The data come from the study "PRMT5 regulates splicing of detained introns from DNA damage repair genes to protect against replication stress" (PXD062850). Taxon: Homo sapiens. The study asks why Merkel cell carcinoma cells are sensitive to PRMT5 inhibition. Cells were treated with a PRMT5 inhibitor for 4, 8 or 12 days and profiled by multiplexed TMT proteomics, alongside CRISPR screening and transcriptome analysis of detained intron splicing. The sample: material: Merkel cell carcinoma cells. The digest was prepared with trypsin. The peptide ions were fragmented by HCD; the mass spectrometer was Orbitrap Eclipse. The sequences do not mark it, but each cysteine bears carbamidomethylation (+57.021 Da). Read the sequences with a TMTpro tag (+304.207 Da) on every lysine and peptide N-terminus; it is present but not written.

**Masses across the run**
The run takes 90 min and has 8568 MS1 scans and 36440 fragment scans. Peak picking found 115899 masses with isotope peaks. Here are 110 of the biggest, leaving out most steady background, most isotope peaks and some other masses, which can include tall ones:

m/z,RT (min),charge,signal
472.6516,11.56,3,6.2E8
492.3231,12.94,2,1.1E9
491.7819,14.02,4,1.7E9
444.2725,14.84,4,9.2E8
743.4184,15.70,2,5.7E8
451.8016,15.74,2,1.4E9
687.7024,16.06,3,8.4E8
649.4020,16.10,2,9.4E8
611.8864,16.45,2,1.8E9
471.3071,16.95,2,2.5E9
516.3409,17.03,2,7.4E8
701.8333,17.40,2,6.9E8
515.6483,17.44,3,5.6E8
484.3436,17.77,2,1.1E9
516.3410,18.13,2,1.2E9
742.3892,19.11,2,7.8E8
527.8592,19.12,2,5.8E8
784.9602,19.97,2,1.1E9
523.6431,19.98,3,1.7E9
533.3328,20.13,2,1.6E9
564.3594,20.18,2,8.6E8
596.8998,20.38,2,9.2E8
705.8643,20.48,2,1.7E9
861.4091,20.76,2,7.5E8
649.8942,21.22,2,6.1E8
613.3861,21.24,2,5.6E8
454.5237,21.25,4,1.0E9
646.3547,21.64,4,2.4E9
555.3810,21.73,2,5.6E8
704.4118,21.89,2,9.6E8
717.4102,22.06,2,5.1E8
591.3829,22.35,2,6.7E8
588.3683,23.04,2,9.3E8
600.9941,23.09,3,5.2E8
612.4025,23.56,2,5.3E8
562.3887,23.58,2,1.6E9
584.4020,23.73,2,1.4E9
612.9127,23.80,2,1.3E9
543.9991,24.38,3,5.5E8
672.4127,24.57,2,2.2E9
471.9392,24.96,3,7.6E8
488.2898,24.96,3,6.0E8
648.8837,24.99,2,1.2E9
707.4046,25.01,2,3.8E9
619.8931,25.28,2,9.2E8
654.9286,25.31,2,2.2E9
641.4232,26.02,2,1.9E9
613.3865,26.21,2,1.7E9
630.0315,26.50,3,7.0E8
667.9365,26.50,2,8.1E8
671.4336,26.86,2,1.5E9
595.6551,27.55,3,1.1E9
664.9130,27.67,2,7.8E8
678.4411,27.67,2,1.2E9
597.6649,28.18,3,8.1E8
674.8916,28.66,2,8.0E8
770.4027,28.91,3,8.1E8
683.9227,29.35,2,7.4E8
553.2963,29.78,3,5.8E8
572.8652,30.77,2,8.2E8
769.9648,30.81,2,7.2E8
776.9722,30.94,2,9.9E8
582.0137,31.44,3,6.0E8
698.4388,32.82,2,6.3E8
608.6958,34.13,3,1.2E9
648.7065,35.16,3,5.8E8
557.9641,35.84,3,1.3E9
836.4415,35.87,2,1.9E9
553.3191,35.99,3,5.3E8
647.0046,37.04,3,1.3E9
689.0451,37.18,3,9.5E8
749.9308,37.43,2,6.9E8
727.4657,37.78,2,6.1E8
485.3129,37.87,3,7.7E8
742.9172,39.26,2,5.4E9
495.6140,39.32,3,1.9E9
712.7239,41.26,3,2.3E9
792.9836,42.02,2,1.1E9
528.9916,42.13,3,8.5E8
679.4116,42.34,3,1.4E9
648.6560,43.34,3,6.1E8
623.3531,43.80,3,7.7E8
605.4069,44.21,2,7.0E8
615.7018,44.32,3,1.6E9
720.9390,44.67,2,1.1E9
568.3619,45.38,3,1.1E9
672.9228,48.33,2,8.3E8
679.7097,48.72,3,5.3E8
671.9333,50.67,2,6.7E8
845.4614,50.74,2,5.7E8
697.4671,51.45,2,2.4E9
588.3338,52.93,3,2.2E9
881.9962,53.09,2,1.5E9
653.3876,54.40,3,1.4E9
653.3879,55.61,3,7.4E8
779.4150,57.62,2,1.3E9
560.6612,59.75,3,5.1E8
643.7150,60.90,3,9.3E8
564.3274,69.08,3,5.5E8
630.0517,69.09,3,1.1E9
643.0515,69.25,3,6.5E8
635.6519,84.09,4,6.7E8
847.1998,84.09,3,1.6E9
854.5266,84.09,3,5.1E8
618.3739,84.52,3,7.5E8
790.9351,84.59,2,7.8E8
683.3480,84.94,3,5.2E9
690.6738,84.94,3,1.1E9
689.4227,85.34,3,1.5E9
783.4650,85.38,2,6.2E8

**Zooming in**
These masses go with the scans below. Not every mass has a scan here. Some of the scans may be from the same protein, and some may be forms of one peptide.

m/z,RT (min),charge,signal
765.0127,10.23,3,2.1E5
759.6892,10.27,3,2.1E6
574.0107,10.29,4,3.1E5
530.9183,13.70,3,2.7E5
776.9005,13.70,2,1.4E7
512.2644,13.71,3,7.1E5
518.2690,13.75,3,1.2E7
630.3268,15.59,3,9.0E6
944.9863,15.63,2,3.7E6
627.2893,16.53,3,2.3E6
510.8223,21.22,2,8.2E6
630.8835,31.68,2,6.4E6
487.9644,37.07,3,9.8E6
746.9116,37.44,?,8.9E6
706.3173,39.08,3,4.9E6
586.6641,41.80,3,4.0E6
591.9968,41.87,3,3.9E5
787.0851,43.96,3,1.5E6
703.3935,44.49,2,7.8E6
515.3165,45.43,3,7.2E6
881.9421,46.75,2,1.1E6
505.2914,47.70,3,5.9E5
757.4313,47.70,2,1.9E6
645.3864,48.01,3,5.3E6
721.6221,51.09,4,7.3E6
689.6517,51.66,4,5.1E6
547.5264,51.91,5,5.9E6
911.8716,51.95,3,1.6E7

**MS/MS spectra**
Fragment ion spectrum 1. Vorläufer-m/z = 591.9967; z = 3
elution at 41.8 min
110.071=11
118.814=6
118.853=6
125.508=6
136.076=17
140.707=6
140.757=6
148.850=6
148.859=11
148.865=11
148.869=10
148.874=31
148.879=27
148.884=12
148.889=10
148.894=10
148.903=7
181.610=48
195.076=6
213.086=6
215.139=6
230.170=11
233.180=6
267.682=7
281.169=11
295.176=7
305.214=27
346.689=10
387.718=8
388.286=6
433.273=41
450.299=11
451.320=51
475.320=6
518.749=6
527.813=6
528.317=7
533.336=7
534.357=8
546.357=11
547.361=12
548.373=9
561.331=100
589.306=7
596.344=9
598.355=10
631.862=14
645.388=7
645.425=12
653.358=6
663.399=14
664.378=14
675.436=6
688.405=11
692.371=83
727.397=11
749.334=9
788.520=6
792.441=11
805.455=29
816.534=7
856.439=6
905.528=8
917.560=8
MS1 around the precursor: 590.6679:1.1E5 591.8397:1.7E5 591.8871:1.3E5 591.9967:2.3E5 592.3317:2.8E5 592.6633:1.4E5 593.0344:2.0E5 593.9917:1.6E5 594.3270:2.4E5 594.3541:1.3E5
Best match: QQMILEEM[Oxidation]K [0.99]
From: Bromodomain adjacent to zinc finger domain protein 2A (BAZ2A, Q9UIF9)
Annotated peaks:
305.214,intact tag
433.273,b1
451.320,y1
533.336,a2
534.357,y2-CH4SO
561.331,b2
598.355,y2
663.399,y3-CH4SO
664.378,a3
692.371,b3
727.397,y3
792.441,y4-CH4SO
805.455,b4
856.439,y4
905.528,y5-CH4SO
Probably co-isolated: VASLLEHHALQLCQQTGR, 4+, precursor 592.07. Ions: b2 475.320, y5 589.306, b4 675.436, y6 749.334, b5 788.520, b6 917.560

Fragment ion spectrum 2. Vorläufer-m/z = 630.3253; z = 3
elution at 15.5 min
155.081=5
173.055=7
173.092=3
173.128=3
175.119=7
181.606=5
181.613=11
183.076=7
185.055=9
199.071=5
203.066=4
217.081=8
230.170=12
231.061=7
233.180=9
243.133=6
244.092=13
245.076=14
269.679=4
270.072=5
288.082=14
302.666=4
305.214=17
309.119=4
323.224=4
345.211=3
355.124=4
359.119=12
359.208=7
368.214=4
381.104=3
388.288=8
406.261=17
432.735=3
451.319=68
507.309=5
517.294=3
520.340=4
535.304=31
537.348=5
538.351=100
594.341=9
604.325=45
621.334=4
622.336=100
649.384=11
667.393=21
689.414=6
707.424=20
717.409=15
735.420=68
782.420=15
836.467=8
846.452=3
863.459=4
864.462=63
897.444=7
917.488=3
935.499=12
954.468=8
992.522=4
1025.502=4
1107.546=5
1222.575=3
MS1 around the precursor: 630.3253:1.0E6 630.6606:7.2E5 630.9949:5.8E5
Best match: TESLEAGDDESK [0.99]
From: Isoform 2 of Zinc finger CCCH domain-containing protein 13 (ZC3H13, Q5T200-2)
Annotated peaks:
173.055,int(GD)
199.071,int(ES-H2O)
203.066,int(DD-CO)
217.081,int(ES)
231.061,int(DD)
243.133,int(LE)
244.092,int(AGD)
245.076,int(DE)
269.679,y2++
288.082,int(GDD)
305.214,intact tag
359.119,int(AGDD)
406.261,b1
451.319,y1
507.309,a2
517.294,b2-H2O
520.340,y2-H2O
535.304,b2
538.351,y2
594.341,a3
604.325,b3-H2O
622.336,b3
649.384,y3-H2O
667.393,y3
707.424,a4
717.409,b4-H2O
735.420,b4
782.420,y4
836.467,a5
846.452,b5-H2O
864.462,b5
897.444,y5
917.488,b6-H2O
935.499,b6
954.468,y6
992.522,b7
1025.502,y7
1107.546,b8
1222.575,b9

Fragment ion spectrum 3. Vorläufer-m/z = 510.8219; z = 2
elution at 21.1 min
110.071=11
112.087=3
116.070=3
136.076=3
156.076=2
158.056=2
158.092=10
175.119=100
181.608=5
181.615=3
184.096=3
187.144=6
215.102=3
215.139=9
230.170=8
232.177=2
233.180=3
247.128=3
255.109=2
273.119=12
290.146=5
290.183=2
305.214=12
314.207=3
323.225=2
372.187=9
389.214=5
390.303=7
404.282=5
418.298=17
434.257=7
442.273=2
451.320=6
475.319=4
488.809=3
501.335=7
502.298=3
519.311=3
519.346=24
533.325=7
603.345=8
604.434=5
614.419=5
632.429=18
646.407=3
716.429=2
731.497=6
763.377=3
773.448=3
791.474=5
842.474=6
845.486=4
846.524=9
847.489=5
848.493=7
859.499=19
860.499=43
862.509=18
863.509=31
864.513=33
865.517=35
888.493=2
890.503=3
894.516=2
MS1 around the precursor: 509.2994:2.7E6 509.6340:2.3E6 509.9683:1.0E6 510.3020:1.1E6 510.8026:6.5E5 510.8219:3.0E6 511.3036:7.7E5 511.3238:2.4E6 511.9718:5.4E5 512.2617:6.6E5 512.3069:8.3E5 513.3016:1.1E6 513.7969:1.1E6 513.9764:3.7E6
Best match: unassigned

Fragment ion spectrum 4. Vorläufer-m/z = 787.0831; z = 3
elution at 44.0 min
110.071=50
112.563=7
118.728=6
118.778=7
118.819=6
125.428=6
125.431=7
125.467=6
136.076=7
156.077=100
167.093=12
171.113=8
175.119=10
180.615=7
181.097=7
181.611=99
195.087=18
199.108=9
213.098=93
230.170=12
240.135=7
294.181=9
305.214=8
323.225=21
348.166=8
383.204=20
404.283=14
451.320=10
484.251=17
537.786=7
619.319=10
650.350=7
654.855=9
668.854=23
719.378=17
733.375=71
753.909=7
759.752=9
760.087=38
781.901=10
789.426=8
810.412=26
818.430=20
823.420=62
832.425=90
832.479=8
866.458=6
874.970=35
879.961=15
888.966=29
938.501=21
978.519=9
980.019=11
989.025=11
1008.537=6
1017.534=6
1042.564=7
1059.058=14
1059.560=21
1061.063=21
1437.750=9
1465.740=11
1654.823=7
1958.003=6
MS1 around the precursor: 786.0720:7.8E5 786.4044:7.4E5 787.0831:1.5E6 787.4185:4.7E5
Best match: VMDRPGNYVEPTIVTGLGH [0.99]
From: Alpha-aminoadipic semialdehyde dehydrogenase (ALDH7A1, P49419)
Annotated peaks:
110.071,imm H
136.076,imm Y
156.077,y1
171.113,int(GL)
181.097,int(PT-H2O)
195.087,y2-H2O
199.108,int(PT)
213.098,y2
305.214,intact tag
383.204,y4
404.283,b1
484.251,y5
537.786,b7++
619.319,b8++
650.350,b3
668.854,b9++
733.375,b10++
781.901,b11++
789.426,b4-NH3
823.420,b12-H2O++
832.425,b12++
879.961,b13-H2O++
888.966,b13++
938.501,b14++
980.019,b15-H2O++
989.025,b15++
1008.537,b16-H2O++
1017.534,b16++
1437.750,a10
1465.740,b10

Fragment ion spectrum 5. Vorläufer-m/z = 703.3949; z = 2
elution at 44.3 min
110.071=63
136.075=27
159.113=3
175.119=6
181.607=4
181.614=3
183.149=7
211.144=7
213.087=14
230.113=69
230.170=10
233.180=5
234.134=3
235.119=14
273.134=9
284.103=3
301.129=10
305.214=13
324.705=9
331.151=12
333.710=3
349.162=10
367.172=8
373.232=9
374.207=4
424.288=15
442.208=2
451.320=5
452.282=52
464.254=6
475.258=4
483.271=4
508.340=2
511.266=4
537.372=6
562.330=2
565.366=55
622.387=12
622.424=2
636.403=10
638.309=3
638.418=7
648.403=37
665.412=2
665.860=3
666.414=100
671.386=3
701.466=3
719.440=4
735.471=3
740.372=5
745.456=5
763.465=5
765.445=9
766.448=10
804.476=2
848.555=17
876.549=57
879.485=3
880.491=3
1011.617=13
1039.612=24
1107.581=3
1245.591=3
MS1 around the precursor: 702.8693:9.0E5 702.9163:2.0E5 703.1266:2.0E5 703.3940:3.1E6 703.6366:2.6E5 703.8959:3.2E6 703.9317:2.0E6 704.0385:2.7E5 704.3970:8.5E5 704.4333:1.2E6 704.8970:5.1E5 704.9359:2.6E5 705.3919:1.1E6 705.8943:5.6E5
Best match: FLTPIYHPN [0.99]
From: Ubiquitin-conjugating enzyme E2 T (UBE2T, Q9NPD8)
Annotated peaks:
110.071,imm H
136.075,imm Y
183.149,int(PI-CO)
211.144,int(PI)
213.087,y2-NH3
230.113,y2
235.119,int(HP)
273.134,int(YH-CO)
301.129,int(YH)
305.214,intact tag
349.162,y3-H2O
367.172,y3
374.207,int(PIY)
424.288,a1
452.282,b1
475.258,int(TPIY)
511.266,int(PIYH)
537.372,a2
565.366,b2
638.418,a3
648.403,b3-H2O
666.414,b3
735.471,a4
740.372,y6
745.456,b4-H2O
763.465,b4
848.555,a5
876.549,b5
1011.617,a6
1039.612,b6

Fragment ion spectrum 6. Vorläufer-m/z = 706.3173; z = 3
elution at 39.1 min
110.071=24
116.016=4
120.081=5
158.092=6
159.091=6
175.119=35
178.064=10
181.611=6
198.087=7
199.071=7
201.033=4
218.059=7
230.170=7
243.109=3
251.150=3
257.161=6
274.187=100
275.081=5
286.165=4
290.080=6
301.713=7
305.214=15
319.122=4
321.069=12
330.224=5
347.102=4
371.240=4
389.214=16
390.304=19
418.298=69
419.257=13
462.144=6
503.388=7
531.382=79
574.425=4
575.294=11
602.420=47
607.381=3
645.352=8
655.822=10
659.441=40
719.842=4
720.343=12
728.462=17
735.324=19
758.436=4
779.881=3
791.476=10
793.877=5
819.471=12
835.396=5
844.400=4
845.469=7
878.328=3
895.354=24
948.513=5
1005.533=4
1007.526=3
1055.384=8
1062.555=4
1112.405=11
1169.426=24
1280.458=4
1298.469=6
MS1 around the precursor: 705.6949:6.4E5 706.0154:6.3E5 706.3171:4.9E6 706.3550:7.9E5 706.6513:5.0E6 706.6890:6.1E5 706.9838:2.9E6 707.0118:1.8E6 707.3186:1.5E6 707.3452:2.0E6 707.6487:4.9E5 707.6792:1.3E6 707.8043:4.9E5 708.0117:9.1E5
Best match: LLAGCEGGCCCWDVR [0.99]
From: Leucine-rich repeat and WD repeat-containing protein 1 (LRWD1, Q9UFC0)
Annotated peaks:
158.092,y1-NH3
159.091,imm W
175.119,y1
218.059,int(GC)
257.161,y2-NH3
274.187,y2
275.081,int(GGC)
290.080,int(CE)
305.214,intact tag
321.069,int(CC)
347.102,int(GCE)
389.214,y3
390.304,a1
418.298,b1
462.144,int(CWD)
503.388,a2
531.382,b2
574.425,a3
575.294,y4
602.420,b3
659.441,b4
735.324,y5
791.476,a5
819.471,b5
878.328,y6-NH3
895.354,y6
948.513,b6
1005.533,b7
1055.384,y7
1062.555,b8
1112.405,y8
1169.426,y9
1280.458,y10-H2O
1298.469,y10

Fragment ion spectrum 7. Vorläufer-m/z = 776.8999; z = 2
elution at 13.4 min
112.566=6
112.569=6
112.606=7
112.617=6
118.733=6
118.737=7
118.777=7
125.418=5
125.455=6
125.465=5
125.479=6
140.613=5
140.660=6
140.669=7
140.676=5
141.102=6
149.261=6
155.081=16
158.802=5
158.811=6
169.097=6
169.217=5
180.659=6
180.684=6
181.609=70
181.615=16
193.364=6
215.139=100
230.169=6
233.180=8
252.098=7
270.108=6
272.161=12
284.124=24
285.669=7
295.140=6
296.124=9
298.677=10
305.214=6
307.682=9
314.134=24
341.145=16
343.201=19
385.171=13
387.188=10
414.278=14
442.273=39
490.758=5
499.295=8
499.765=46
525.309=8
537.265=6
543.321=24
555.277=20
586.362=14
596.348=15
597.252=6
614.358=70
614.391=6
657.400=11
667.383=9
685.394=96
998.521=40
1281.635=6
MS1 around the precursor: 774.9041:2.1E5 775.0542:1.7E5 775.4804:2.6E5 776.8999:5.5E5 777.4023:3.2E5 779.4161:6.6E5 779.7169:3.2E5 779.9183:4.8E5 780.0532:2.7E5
Best match: HTAAPTDPADGPV [0.99]
From: Proteolipid protein 2 (PLP2, Q04941)
Annotated peaks:
141.102,int(AP-CO)
155.081,int(GP)
169.097,int(AP)
215.139,y2
270.108,int(DGP)
272.161,y3
284.124,int(DPA)
296.124,int(PTD-H2O)
305.214,intact tag
314.134,int(PTD)
341.145,int(PADG)
385.171,int(APTD)
387.188,y4
414.278,a1
442.273,b1
490.758,b7-H2O++
499.765,b7++
525.309,b2-H2O
537.265,y6-H2O
543.321,b2
555.277,y6
586.362,a3
596.348,b3-H2O
597.252,int(PTDPAD)
614.358,b3
657.400,a4
667.383,b4-H2O
685.394,b4
998.521,b7
1281.635,b10

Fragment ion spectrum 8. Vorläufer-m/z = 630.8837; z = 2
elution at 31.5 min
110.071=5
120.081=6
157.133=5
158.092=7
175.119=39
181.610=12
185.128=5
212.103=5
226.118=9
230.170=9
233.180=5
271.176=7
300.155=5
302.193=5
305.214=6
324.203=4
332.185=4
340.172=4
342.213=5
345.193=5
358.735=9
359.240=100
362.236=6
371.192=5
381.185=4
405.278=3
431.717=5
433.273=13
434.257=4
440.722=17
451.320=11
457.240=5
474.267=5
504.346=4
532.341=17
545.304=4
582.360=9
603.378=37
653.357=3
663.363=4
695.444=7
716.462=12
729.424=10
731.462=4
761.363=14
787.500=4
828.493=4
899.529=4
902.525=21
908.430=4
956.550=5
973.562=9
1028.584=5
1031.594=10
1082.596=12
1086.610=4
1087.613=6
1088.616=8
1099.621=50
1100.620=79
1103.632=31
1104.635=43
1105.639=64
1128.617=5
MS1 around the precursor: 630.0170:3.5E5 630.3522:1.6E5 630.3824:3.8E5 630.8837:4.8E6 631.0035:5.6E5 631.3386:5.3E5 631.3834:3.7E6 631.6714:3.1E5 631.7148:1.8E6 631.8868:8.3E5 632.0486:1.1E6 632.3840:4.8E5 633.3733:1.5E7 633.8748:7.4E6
Best match: GAVAIADAIR [0.99]
From: Ran GTPase-activating protein 1 (RANGAP1, P46060)
Annotated peaks:
158.092,y1-NH3
175.119,y1
271.176,y2-NH3
300.155,int(IAD)
305.214,intact tag
342.213,y3-NH3
359.240,y3
362.236,b1
371.192,int(AIAD)
405.278,a2
433.273,b2
457.240,y4-NH3
474.267,y4
504.346,a3
532.341,b3
545.304,y5
603.378,b4
716.462,b5
729.424,y7
787.500,b6
828.493,y8
899.529,y9
902.525,b7
973.562,b8

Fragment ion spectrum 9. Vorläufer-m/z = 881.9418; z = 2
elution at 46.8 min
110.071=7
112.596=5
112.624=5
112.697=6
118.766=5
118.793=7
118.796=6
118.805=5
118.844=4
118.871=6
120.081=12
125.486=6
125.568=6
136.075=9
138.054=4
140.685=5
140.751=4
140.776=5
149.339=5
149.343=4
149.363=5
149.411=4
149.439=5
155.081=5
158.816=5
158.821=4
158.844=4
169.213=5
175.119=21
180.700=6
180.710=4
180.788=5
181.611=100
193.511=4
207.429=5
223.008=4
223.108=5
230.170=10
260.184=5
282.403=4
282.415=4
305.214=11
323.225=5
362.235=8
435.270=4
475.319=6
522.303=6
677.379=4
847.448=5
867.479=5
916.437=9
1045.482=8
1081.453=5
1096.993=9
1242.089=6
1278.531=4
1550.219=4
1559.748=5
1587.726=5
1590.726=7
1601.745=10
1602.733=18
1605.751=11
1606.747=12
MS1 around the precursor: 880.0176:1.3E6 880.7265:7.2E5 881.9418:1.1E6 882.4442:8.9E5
Best match: GINEESCFSFLR [0.99]
From: Chromatin-remodeling ATPase INO80 (INO80, Q9ULG1)
Annotated peaks:
120.081,imm F
175.119,y1
305.214,intact tag
362.235,b1
435.270,y3
475.319,b2
522.303,y4
847.448,b5
916.437,y7
1045.482,y8

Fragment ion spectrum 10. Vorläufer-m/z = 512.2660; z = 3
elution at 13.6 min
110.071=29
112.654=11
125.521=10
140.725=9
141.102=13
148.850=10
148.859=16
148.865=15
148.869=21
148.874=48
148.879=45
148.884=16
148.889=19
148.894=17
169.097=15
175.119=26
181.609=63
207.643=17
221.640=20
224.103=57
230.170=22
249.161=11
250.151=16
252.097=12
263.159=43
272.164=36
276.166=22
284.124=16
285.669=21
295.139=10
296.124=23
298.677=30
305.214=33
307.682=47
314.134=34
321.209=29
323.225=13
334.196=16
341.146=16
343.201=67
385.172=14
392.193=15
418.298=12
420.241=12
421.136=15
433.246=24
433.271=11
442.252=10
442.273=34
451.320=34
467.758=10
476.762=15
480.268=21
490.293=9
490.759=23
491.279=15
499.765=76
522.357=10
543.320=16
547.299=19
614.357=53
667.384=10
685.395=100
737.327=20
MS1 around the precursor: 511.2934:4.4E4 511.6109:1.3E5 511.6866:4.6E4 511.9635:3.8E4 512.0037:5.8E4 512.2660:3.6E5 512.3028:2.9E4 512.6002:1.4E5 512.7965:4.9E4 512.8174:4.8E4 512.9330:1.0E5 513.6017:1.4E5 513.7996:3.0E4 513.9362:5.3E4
Best match: no reliable match

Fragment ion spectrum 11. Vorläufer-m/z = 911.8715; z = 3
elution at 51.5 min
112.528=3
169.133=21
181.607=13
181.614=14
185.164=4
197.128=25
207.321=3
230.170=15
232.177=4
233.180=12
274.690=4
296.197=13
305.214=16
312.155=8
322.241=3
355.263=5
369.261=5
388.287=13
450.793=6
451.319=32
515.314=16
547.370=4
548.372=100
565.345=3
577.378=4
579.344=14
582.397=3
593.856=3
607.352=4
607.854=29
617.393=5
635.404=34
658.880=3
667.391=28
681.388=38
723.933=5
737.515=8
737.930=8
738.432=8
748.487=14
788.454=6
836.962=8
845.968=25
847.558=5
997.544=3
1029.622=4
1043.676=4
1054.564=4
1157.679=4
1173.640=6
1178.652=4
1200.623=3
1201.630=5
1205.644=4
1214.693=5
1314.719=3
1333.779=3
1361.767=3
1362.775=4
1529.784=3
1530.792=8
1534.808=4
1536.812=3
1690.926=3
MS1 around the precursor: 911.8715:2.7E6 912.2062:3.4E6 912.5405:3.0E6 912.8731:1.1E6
Best match: KYEQGFITDPVVLSPK [0.99]
From: Inosine-5'-monophosphate dehydrogenase 2 (IMPDH2, P12268)
Annotated peaks:
169.133,int(PV-CO)
197.128,int(PV)
274.690,y2++
296.197,int(PVV)
305.214,intact tag
312.155,int(DPV)
369.261,b1++
450.793,b2++
451.319,y1
515.314,b3++
548.372,y2
579.344,b4++
607.854,b5++
617.393,y3-H2O
635.404,y3
681.388,b6++
737.515,b1
737.930,b7++
738.432,b7++ iso1
748.487,y4
788.454,b8++
836.962,b9-H2O++
845.968,b9++
847.558,y5
1029.622,b3
1043.676,y7
1157.679,b4
1214.693,b5
1333.779,a6
1361.767,b6
1362.775,b6 iso1
1690.926,b9

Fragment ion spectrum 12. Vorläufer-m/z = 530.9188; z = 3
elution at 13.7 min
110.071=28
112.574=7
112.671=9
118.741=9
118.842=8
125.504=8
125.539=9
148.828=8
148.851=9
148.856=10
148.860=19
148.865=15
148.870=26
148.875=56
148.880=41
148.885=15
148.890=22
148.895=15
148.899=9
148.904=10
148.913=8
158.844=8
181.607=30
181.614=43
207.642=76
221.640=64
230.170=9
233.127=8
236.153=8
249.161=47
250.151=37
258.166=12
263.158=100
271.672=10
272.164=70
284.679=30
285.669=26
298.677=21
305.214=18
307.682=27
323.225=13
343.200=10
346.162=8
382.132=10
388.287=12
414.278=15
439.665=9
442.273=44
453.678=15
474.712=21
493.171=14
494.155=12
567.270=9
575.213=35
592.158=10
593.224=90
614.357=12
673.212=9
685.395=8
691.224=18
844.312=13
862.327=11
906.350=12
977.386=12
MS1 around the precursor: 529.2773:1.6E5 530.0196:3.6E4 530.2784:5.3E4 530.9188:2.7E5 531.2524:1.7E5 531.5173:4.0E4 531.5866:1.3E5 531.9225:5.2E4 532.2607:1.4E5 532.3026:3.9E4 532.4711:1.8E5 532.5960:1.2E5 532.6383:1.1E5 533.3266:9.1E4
Best match: no confident match

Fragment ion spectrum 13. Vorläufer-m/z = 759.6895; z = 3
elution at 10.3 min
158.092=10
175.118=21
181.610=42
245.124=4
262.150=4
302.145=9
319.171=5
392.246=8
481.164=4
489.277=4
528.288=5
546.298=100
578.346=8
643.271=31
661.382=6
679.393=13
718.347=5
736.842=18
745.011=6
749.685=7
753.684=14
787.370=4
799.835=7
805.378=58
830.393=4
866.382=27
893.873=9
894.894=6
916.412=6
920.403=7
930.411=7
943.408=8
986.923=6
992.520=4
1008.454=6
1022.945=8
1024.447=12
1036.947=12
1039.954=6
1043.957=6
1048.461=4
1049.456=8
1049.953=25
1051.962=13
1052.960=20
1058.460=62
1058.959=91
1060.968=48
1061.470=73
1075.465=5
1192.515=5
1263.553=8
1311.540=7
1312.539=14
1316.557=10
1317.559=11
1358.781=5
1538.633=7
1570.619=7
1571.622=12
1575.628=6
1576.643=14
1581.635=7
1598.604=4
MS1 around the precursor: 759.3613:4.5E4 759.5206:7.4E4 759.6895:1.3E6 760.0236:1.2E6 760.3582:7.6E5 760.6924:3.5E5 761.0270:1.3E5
Best match: SVSTPSEAGSQDSGDGAVGSR + a sodium ion in place of a proton (+21.982 Da) (site open) [0.90]
From: Cytoplasmic dynein 1 intermediate chain 2 (DYNC1I2, Q13409)
Annotated peaks:
158.092,y1-NH3
175.118,y1
245.124,y2-NH3
262.150,y2
302.145,y3-NH3
319.171,y3
392.246,b1
489.277,y5
528.288,y6-H2O
546.298,y6
578.346,b3
661.382,b4-H2O
679.393,b4
718.347,y8
753.684,parent-H2O+++
787.370,y9-H2O
799.835,y17++
805.378,y9
893.873,y19++
920.403,y10
943.408,y20++
1048.461,y11
1192.515,y13
1263.553,y14
1581.635,y17-NH3

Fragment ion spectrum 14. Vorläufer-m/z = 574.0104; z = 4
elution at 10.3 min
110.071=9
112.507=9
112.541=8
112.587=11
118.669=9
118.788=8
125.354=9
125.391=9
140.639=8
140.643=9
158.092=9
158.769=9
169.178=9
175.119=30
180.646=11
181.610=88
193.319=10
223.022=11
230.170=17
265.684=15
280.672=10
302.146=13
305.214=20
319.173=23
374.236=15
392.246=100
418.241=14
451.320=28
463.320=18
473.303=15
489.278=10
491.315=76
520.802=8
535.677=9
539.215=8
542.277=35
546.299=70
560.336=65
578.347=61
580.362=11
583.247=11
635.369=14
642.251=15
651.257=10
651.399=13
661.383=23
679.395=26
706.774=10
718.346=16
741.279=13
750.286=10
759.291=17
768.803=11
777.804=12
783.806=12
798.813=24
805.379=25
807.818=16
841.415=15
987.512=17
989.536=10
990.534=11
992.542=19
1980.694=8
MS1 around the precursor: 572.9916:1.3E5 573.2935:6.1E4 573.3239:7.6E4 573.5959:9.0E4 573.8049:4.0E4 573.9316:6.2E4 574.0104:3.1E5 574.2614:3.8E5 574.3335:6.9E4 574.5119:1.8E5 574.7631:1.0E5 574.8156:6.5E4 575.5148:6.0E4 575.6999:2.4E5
Against scan 13, this peptide measures about 15.97 Da heavier. Recurring here: that scan's b3, b4, y1, y3, y5, y6, y8 and y9. Moved by the same mass, divided by the ion's charge: that scan's y17++ to 807.818.
Best match: SVSTPSEAGSQDSGDGAVGSR plus a calcium ion in place of two protons (+37.947 Da), site not determined [0.90]
From: Cytoplasmic dynein 1 intermediate chain 2 (DYNC1I2, Q13409)
Annotated peaks:
158.092,y1-NH3
175.119,y1
302.146,y3-NH3
305.214,intact tag
319.173,y3
392.246,b1
418.241,y4
463.320,a2
473.303,b2-H2O
489.278,y5
491.315,b2
546.299,y6
560.336,b3-H2O
578.347,b3
642.251,y14-H2O++
651.257,y14++
651.399,a4
661.383,b4-H2O
679.395,b4
706.774,y15-H2O++
718.346,y8
750.286,y16-H2O++
759.291,y16++
798.813,y17-H2O++
805.379,y9
807.818,y17++

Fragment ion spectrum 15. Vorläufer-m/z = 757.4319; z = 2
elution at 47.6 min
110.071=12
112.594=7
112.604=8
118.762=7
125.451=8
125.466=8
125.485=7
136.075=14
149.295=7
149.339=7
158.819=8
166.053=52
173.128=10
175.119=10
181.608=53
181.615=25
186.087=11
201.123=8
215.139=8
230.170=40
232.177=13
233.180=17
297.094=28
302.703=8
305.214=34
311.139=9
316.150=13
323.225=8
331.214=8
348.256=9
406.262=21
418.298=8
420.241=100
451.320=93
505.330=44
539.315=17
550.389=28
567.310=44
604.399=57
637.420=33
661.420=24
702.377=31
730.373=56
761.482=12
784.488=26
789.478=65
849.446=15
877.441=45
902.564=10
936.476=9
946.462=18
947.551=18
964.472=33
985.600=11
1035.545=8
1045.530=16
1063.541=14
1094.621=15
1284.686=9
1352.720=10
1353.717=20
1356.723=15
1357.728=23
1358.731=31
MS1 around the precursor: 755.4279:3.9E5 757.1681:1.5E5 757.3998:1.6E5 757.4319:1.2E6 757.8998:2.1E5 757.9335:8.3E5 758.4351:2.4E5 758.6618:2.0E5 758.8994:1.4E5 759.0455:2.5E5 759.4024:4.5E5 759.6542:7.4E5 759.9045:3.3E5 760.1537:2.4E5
Best match: DFYFSVK [0.99]
From: H/ACA ribonucleoprotein complex subunit 1 (GAR1, Q9NY12)
Annotated peaks:
136.075,imm Y
305.214,intact tag
311.139,int(FY)
420.241,b1
451.320,y1
539.315,a2
550.389,y2
567.310,b2
637.420,y3
702.377,a3
730.373,b3
784.488,y4
849.446,a4
877.441,b4
936.476,a5
946.462,b5-H2O
947.551,y5
964.472,b5
1035.545,a6
1045.530,b6-H2O
1063.541,b6
1094.621,y6

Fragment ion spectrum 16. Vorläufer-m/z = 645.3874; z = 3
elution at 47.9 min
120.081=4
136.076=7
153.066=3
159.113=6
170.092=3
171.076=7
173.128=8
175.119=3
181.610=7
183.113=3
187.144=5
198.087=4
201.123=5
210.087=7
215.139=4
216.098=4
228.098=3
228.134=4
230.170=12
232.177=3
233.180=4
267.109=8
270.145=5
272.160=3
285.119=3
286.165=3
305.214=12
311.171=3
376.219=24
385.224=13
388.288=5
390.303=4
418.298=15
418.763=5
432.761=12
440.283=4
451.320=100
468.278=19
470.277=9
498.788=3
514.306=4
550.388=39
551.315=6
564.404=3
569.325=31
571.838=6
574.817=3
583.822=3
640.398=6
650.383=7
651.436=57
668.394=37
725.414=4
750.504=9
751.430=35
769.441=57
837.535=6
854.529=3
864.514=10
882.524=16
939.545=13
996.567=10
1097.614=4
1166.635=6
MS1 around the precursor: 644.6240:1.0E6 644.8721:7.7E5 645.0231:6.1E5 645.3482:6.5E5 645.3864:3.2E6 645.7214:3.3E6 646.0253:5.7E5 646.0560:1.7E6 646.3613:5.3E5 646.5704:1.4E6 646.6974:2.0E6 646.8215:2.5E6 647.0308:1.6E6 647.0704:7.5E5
Best match: YTVTLGGTSVTVK [0.99]
From: Protein FAM210A (FAM210A, Q96ND0)
Annotated peaks:
136.076,imm Y
173.128,int(TV-CO)
183.113,int(TV-H2O)
187.144,int(TL-CO)
198.087,int(GGT-H2O)
201.123,int(TV)
215.139,int(TL)
216.098,int(GGT)
228.134,int(LGG)
272.160,int(TLG)
305.214,intact tag
440.283,a1
451.320,y1
468.278,b1
550.388,y2
551.315,b2-H2O
569.325,b2
640.398,a3
650.383,b3-H2O
651.436,y3
668.394,b3
750.504,y4
751.430,b4-H2O
769.441,b4
837.535,y5
854.529,a5
864.514,b5-H2O
882.524,b5
939.545,b6
996.567,b7
1097.614,b8
1166.635,b9-H2O

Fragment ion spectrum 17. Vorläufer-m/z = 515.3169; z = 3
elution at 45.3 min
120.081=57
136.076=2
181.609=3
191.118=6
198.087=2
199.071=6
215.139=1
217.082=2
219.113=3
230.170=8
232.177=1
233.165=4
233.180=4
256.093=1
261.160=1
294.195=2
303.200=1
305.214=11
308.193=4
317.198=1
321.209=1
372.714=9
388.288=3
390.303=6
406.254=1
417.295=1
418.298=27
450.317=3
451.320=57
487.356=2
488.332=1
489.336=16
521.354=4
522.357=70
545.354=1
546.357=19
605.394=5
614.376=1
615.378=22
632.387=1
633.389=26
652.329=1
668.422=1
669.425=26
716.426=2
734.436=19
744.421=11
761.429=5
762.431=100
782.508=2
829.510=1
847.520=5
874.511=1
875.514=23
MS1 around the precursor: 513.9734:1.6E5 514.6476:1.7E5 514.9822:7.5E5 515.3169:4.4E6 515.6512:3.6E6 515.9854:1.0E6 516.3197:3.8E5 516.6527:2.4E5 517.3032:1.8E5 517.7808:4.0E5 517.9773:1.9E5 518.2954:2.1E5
Best match: LAGSELFAK [0.99]
From: Isoform 2 of Zinc finger CCCH domain-containing protein 13 (ZC3H13, Q5T200-2) (or a close relative)
Annotated peaks:
120.081,imm F
191.118,int(FA-CO)
199.071,int(SE-H2O)
217.082,int(SE)
219.113,int(FA)
233.165,int(LF-CO)
261.160,int(LF)
305.214,intact tag
390.303,a1
418.298,b1
451.320,y1
489.336,b2
522.357,y2
546.357,b3
605.394,a4
615.378,b4-H2O
633.389,b4
669.425,y3
734.436,a5
744.421,b5-H2O
762.431,b5
782.508,y4
847.520,a6
875.514,b6

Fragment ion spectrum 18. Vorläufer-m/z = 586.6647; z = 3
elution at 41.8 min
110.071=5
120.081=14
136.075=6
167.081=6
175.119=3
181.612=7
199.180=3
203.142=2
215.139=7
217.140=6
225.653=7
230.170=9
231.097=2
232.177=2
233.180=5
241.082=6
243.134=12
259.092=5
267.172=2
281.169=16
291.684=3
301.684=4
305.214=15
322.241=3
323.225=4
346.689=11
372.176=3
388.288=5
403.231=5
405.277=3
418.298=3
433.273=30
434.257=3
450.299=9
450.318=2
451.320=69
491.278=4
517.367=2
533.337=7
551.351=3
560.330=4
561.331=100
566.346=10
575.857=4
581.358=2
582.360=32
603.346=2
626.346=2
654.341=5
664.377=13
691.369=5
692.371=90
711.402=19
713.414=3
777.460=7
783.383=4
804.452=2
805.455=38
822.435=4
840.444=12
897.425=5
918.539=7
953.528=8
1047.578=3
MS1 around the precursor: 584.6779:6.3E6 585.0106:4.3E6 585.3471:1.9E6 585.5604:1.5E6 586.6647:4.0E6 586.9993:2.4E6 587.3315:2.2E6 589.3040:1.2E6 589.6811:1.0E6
Relative to scan 1, this peptide measures about 16.00 Da lighter. The peaks in common include that scan's b1, b2, b3, b4 and y1. Moved by the same mass: scan 1's y2 to 582.360, y3 to 711.402, y4 to 840.444.
Best match: QQMILEEMK [0.99]
From: Bromodomain adjacent to zinc finger domain protein 2A (BAZ2A, Q9UIF9)
Annotated peaks:
215.139,int(LE-CO)
231.097,int(EE-CO)
241.082,int(EE-H2O)
243.134,int(LE)
259.092,int(EE)
291.684,y2++
305.214,intact tag
372.176,int(LEE)
405.277,a1
433.273,b1
451.320,y1
533.337,a2
561.331,b2
582.360,y2
664.377,a3
692.371,b3
711.402,y3
777.460,a4
805.455,b4
822.435,y4-H2O
840.444,y4
918.539,b5
953.528,y5
1047.578,b6

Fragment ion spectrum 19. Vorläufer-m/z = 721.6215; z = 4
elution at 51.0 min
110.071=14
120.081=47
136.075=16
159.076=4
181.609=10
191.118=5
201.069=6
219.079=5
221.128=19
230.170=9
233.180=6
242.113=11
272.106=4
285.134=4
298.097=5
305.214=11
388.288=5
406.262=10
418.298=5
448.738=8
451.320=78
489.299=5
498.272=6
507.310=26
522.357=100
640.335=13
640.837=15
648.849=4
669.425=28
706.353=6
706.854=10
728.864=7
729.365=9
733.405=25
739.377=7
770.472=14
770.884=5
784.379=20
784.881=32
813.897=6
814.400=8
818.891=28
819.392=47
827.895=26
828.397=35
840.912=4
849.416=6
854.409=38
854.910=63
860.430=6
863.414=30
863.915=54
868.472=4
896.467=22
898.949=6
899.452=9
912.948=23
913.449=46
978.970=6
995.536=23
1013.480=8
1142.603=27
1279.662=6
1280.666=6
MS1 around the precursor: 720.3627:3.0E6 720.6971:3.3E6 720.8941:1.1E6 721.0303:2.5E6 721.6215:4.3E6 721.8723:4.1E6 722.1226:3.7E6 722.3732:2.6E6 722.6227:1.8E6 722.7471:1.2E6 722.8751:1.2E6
Best match: TTPEYVFHCQSAVMSATFAK [0.99]
From: Cytoplasmic dynein 1 intermediate chain 2 (DYNC1I2, Q13409)
Annotated peaks:
110.071,imm H
120.081,imm F
136.075,imm Y
159.076,int(SA)
201.069,int(MS-H2O)
219.079,int(MS)
285.134,int(FH)
298.097,int(HC)
305.214,intact tag
406.262,b1
451.320,y1
489.299,b2-H2O
507.310,b2
522.357,y2
640.335,b8++
640.837,b8++ iso1
669.425,y3
733.405,b4
770.472,y4
784.379,b10++
784.881,b10++ iso1
818.891,b11-H2O++
819.392,b11-H2O++ iso1
827.895,b11++
828.397,b11++ iso1
854.409,b12-H2O++
854.910,b12-H2O++ iso1
863.414,b12++
863.915,b12++ iso1
868.472,a5
896.467,b5
912.948,b13++
913.449,b13++ iso1
995.536,b6
1013.480,b15-NH3++
1142.603,b7
1279.662,b8
1280.666,b8 iso1

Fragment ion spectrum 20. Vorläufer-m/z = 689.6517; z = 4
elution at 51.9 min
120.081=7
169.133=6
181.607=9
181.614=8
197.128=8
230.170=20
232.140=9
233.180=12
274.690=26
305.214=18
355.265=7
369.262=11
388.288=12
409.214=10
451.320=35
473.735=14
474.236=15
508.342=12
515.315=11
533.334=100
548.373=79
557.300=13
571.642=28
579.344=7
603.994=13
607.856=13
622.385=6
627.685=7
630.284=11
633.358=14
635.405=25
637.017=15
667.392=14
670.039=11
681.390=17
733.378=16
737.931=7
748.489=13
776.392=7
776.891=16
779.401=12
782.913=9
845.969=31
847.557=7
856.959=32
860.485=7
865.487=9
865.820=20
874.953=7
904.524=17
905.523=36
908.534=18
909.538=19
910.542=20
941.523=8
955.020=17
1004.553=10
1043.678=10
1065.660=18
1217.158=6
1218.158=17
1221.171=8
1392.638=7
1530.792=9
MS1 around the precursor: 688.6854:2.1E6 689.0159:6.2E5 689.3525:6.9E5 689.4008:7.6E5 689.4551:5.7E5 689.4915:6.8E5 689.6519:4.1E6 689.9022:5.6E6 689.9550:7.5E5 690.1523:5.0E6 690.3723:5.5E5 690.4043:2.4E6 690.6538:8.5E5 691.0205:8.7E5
Relative to scan 11, this peptide measures about 21.99 Da heavier. Recurring here: that scan's b7++, y1, y2, y2++, y3, y4, y5 and y7. Moved by the same mass, divided by the ion's charge: that scan's b9++ to 856.959.
Best match: KYEQGFITDPVVLSPK plus a sodium ion in place of a proton (+21.982 Da), site not determined [0.90]
From: Inosine-5'-monophosphate dehydrogenase 2 (IMPDH2, P12268)
Annotated peaks:
120.081,imm F
274.690,y2++
305.214,intact tag
369.262,b1++
451.320,y1
515.315,b3++
548.373,y2
579.344,b4++
607.856,b5++
635.405,y3
681.390,b6++
737.931,b7++
748.489,y4
847.557,y5
856.959,b9++
955.020,b11++
1004.553,b12++
1043.678,y7

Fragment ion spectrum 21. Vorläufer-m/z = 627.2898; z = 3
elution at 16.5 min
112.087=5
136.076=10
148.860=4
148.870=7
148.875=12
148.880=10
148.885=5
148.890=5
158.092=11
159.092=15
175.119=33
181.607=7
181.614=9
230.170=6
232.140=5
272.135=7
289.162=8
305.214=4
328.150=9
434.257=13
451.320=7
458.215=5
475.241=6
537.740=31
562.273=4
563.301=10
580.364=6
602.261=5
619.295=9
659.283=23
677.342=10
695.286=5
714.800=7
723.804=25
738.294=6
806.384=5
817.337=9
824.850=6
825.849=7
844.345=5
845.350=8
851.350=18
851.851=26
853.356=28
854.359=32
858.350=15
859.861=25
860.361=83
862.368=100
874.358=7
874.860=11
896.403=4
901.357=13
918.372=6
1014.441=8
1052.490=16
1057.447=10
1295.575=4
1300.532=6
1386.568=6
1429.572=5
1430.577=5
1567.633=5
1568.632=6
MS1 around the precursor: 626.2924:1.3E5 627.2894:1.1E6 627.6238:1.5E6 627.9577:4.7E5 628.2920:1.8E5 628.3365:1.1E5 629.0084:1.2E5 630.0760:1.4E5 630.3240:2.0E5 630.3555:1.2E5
Best match: EENEGVYNGSWGGR + a sodium ion in place of a proton (+21.982 Da) (site open) [0.90]
From: Alpha-aminoadipic semialdehyde dehydrogenase (ALDH7A1, P49419)
Annotated peaks:
112.087,imm R-NH3
136.076,imm Y
158.092,y1-NH3
159.092,imm W
175.119,y1
232.140,y2
272.135,y3-NH3
289.162,y3
305.214,intact tag
434.257,b1
458.215,y4-NH3
475.241,y4
562.273,y5
563.301,b2
602.261,y11++
619.295,y6
659.283,y12++
677.342,b3
714.800,y13-H2O++
723.804,y13++
896.403,y8
1052.490,y10
1300.532,y12-NH3
1429.572,y13-NH3
1430.577,y13-NH3 iso1

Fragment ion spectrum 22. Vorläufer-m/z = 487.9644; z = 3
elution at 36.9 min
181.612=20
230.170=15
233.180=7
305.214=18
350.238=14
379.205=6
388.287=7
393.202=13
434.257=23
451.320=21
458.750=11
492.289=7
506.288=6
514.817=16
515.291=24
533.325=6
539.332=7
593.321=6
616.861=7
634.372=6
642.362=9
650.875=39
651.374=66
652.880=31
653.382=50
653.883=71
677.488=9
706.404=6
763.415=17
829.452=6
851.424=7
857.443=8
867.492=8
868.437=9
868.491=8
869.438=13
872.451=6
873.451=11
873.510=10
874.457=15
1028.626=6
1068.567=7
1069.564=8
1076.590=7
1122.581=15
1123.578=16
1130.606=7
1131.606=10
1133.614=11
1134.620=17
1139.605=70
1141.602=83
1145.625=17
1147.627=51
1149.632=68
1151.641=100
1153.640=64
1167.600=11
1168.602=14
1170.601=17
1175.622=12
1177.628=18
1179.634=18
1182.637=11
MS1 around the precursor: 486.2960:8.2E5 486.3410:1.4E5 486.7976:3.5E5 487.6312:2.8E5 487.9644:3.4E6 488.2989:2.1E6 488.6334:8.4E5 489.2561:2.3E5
Best match: EVYTTLK [0.75]
From: Tyrosine 3-monooxygenase (TH, P07101), if the peptide is right
Annotated peaks:
305.214,intact tag
434.257,b1
451.320,y1
514.817,y6++
533.325,b2
1028.626,y6

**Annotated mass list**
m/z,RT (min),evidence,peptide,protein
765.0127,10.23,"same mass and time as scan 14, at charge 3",SVSTPSEAGSQDSGDGAVGSR with a calcium ion in place of two protons (+37.947 Da) (unlocalised),DYNC1I2
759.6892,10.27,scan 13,SVSTPSEAGSQDSGDGAVGSR with a sodium ion in place of a proton (+21.982 Da) (unlocalised),DYNC1I2
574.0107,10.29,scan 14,SVSTPSEAGSQDSGDGAVGSR + a calcium ion in place of two protons (+37.947 Da) (site open),DYNC1I2
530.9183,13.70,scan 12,unknown,-
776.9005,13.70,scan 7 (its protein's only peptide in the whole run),HTAAPTDPADGPV,PLP2 (rests on one peptide)
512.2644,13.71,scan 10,unknown,-
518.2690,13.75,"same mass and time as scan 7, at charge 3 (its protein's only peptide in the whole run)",HTAAPTDPADGPV,PLP2 (rests on one peptide)
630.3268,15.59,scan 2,TESLEAGDDESK,ZC3H13
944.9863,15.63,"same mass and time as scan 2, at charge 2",TESLEAGDDESK,ZC3H13
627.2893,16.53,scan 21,"EENEGVYNGSWGGR plus a sodium ion in place of a proton (+21.982 Da), site not determined",ALDH7A1
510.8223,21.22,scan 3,unknown,-
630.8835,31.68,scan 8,GAVAIADAIR,RANGAP1
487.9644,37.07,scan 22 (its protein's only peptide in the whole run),EVYTTLK (uncertain),"TH, if the peptide is right (rests on one peptide)"
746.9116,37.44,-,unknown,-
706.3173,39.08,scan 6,LLAGCEGGCCCWDVR,LRWD1
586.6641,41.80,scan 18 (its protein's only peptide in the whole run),QQMILEEMK,BAZ2A (rests on one peptide)
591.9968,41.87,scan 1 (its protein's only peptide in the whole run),QQMILEEM[Oxidation]K,BAZ2A (rests on one peptide)
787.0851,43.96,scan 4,VMDRPGNYVEPTIVTGLGH,ALDH7A1
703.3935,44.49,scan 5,FLTPIYHPN,UBE2T
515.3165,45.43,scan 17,LAGSELFAK,ZC3H13 (or a close relative)
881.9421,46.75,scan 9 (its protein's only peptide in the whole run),GINEESCFSFLR,INO80 (rests on one peptide)
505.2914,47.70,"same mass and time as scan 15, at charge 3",DFYFSVK,GAR1
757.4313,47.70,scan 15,DFYFSVK,GAR1
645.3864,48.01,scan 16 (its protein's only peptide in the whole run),YTVTLGGTSVTVK,FAM210A (rests on one peptide)
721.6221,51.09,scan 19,TTPEYVFHCQSAVMSATFAK,DYNC1I2
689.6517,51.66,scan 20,KYEQGFITDPVVLSPK with a sodium ion in place of a proton (+21.982 Da) (unlocalised),IMPDH2
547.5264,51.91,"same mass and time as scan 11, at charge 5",KYEQGFITDPVVLSPK,IMPDH2
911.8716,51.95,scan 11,KYEQGFITDPVVLSPK,IMPDH2

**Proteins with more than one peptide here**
- Scans 2 and 17: 2 peptides of Isoform 2 of Zinc finger CCCH domain-containing protein 13 (ZC3H13, Q5T200-2). These scans cover residues 1436-1447 and 1537-1545 of its 1564 residues. 1 of the peptides could also come from a close relative.
- Scans 4 and 21: 2 peptides of Alpha-aminoadipic semialdehyde dehydrogenase (ALDH7A1, P49419). These scans cover residues 49-62 and 401-419 of its 539 residues.
- Scans 13, 14 and 19: 2 peptides of Cytoplasmic dynein 1 intermediate chain 2 (DYNC1I2, Q13409). These scans cover residues 92-112 and 323-342 of its 638 residues.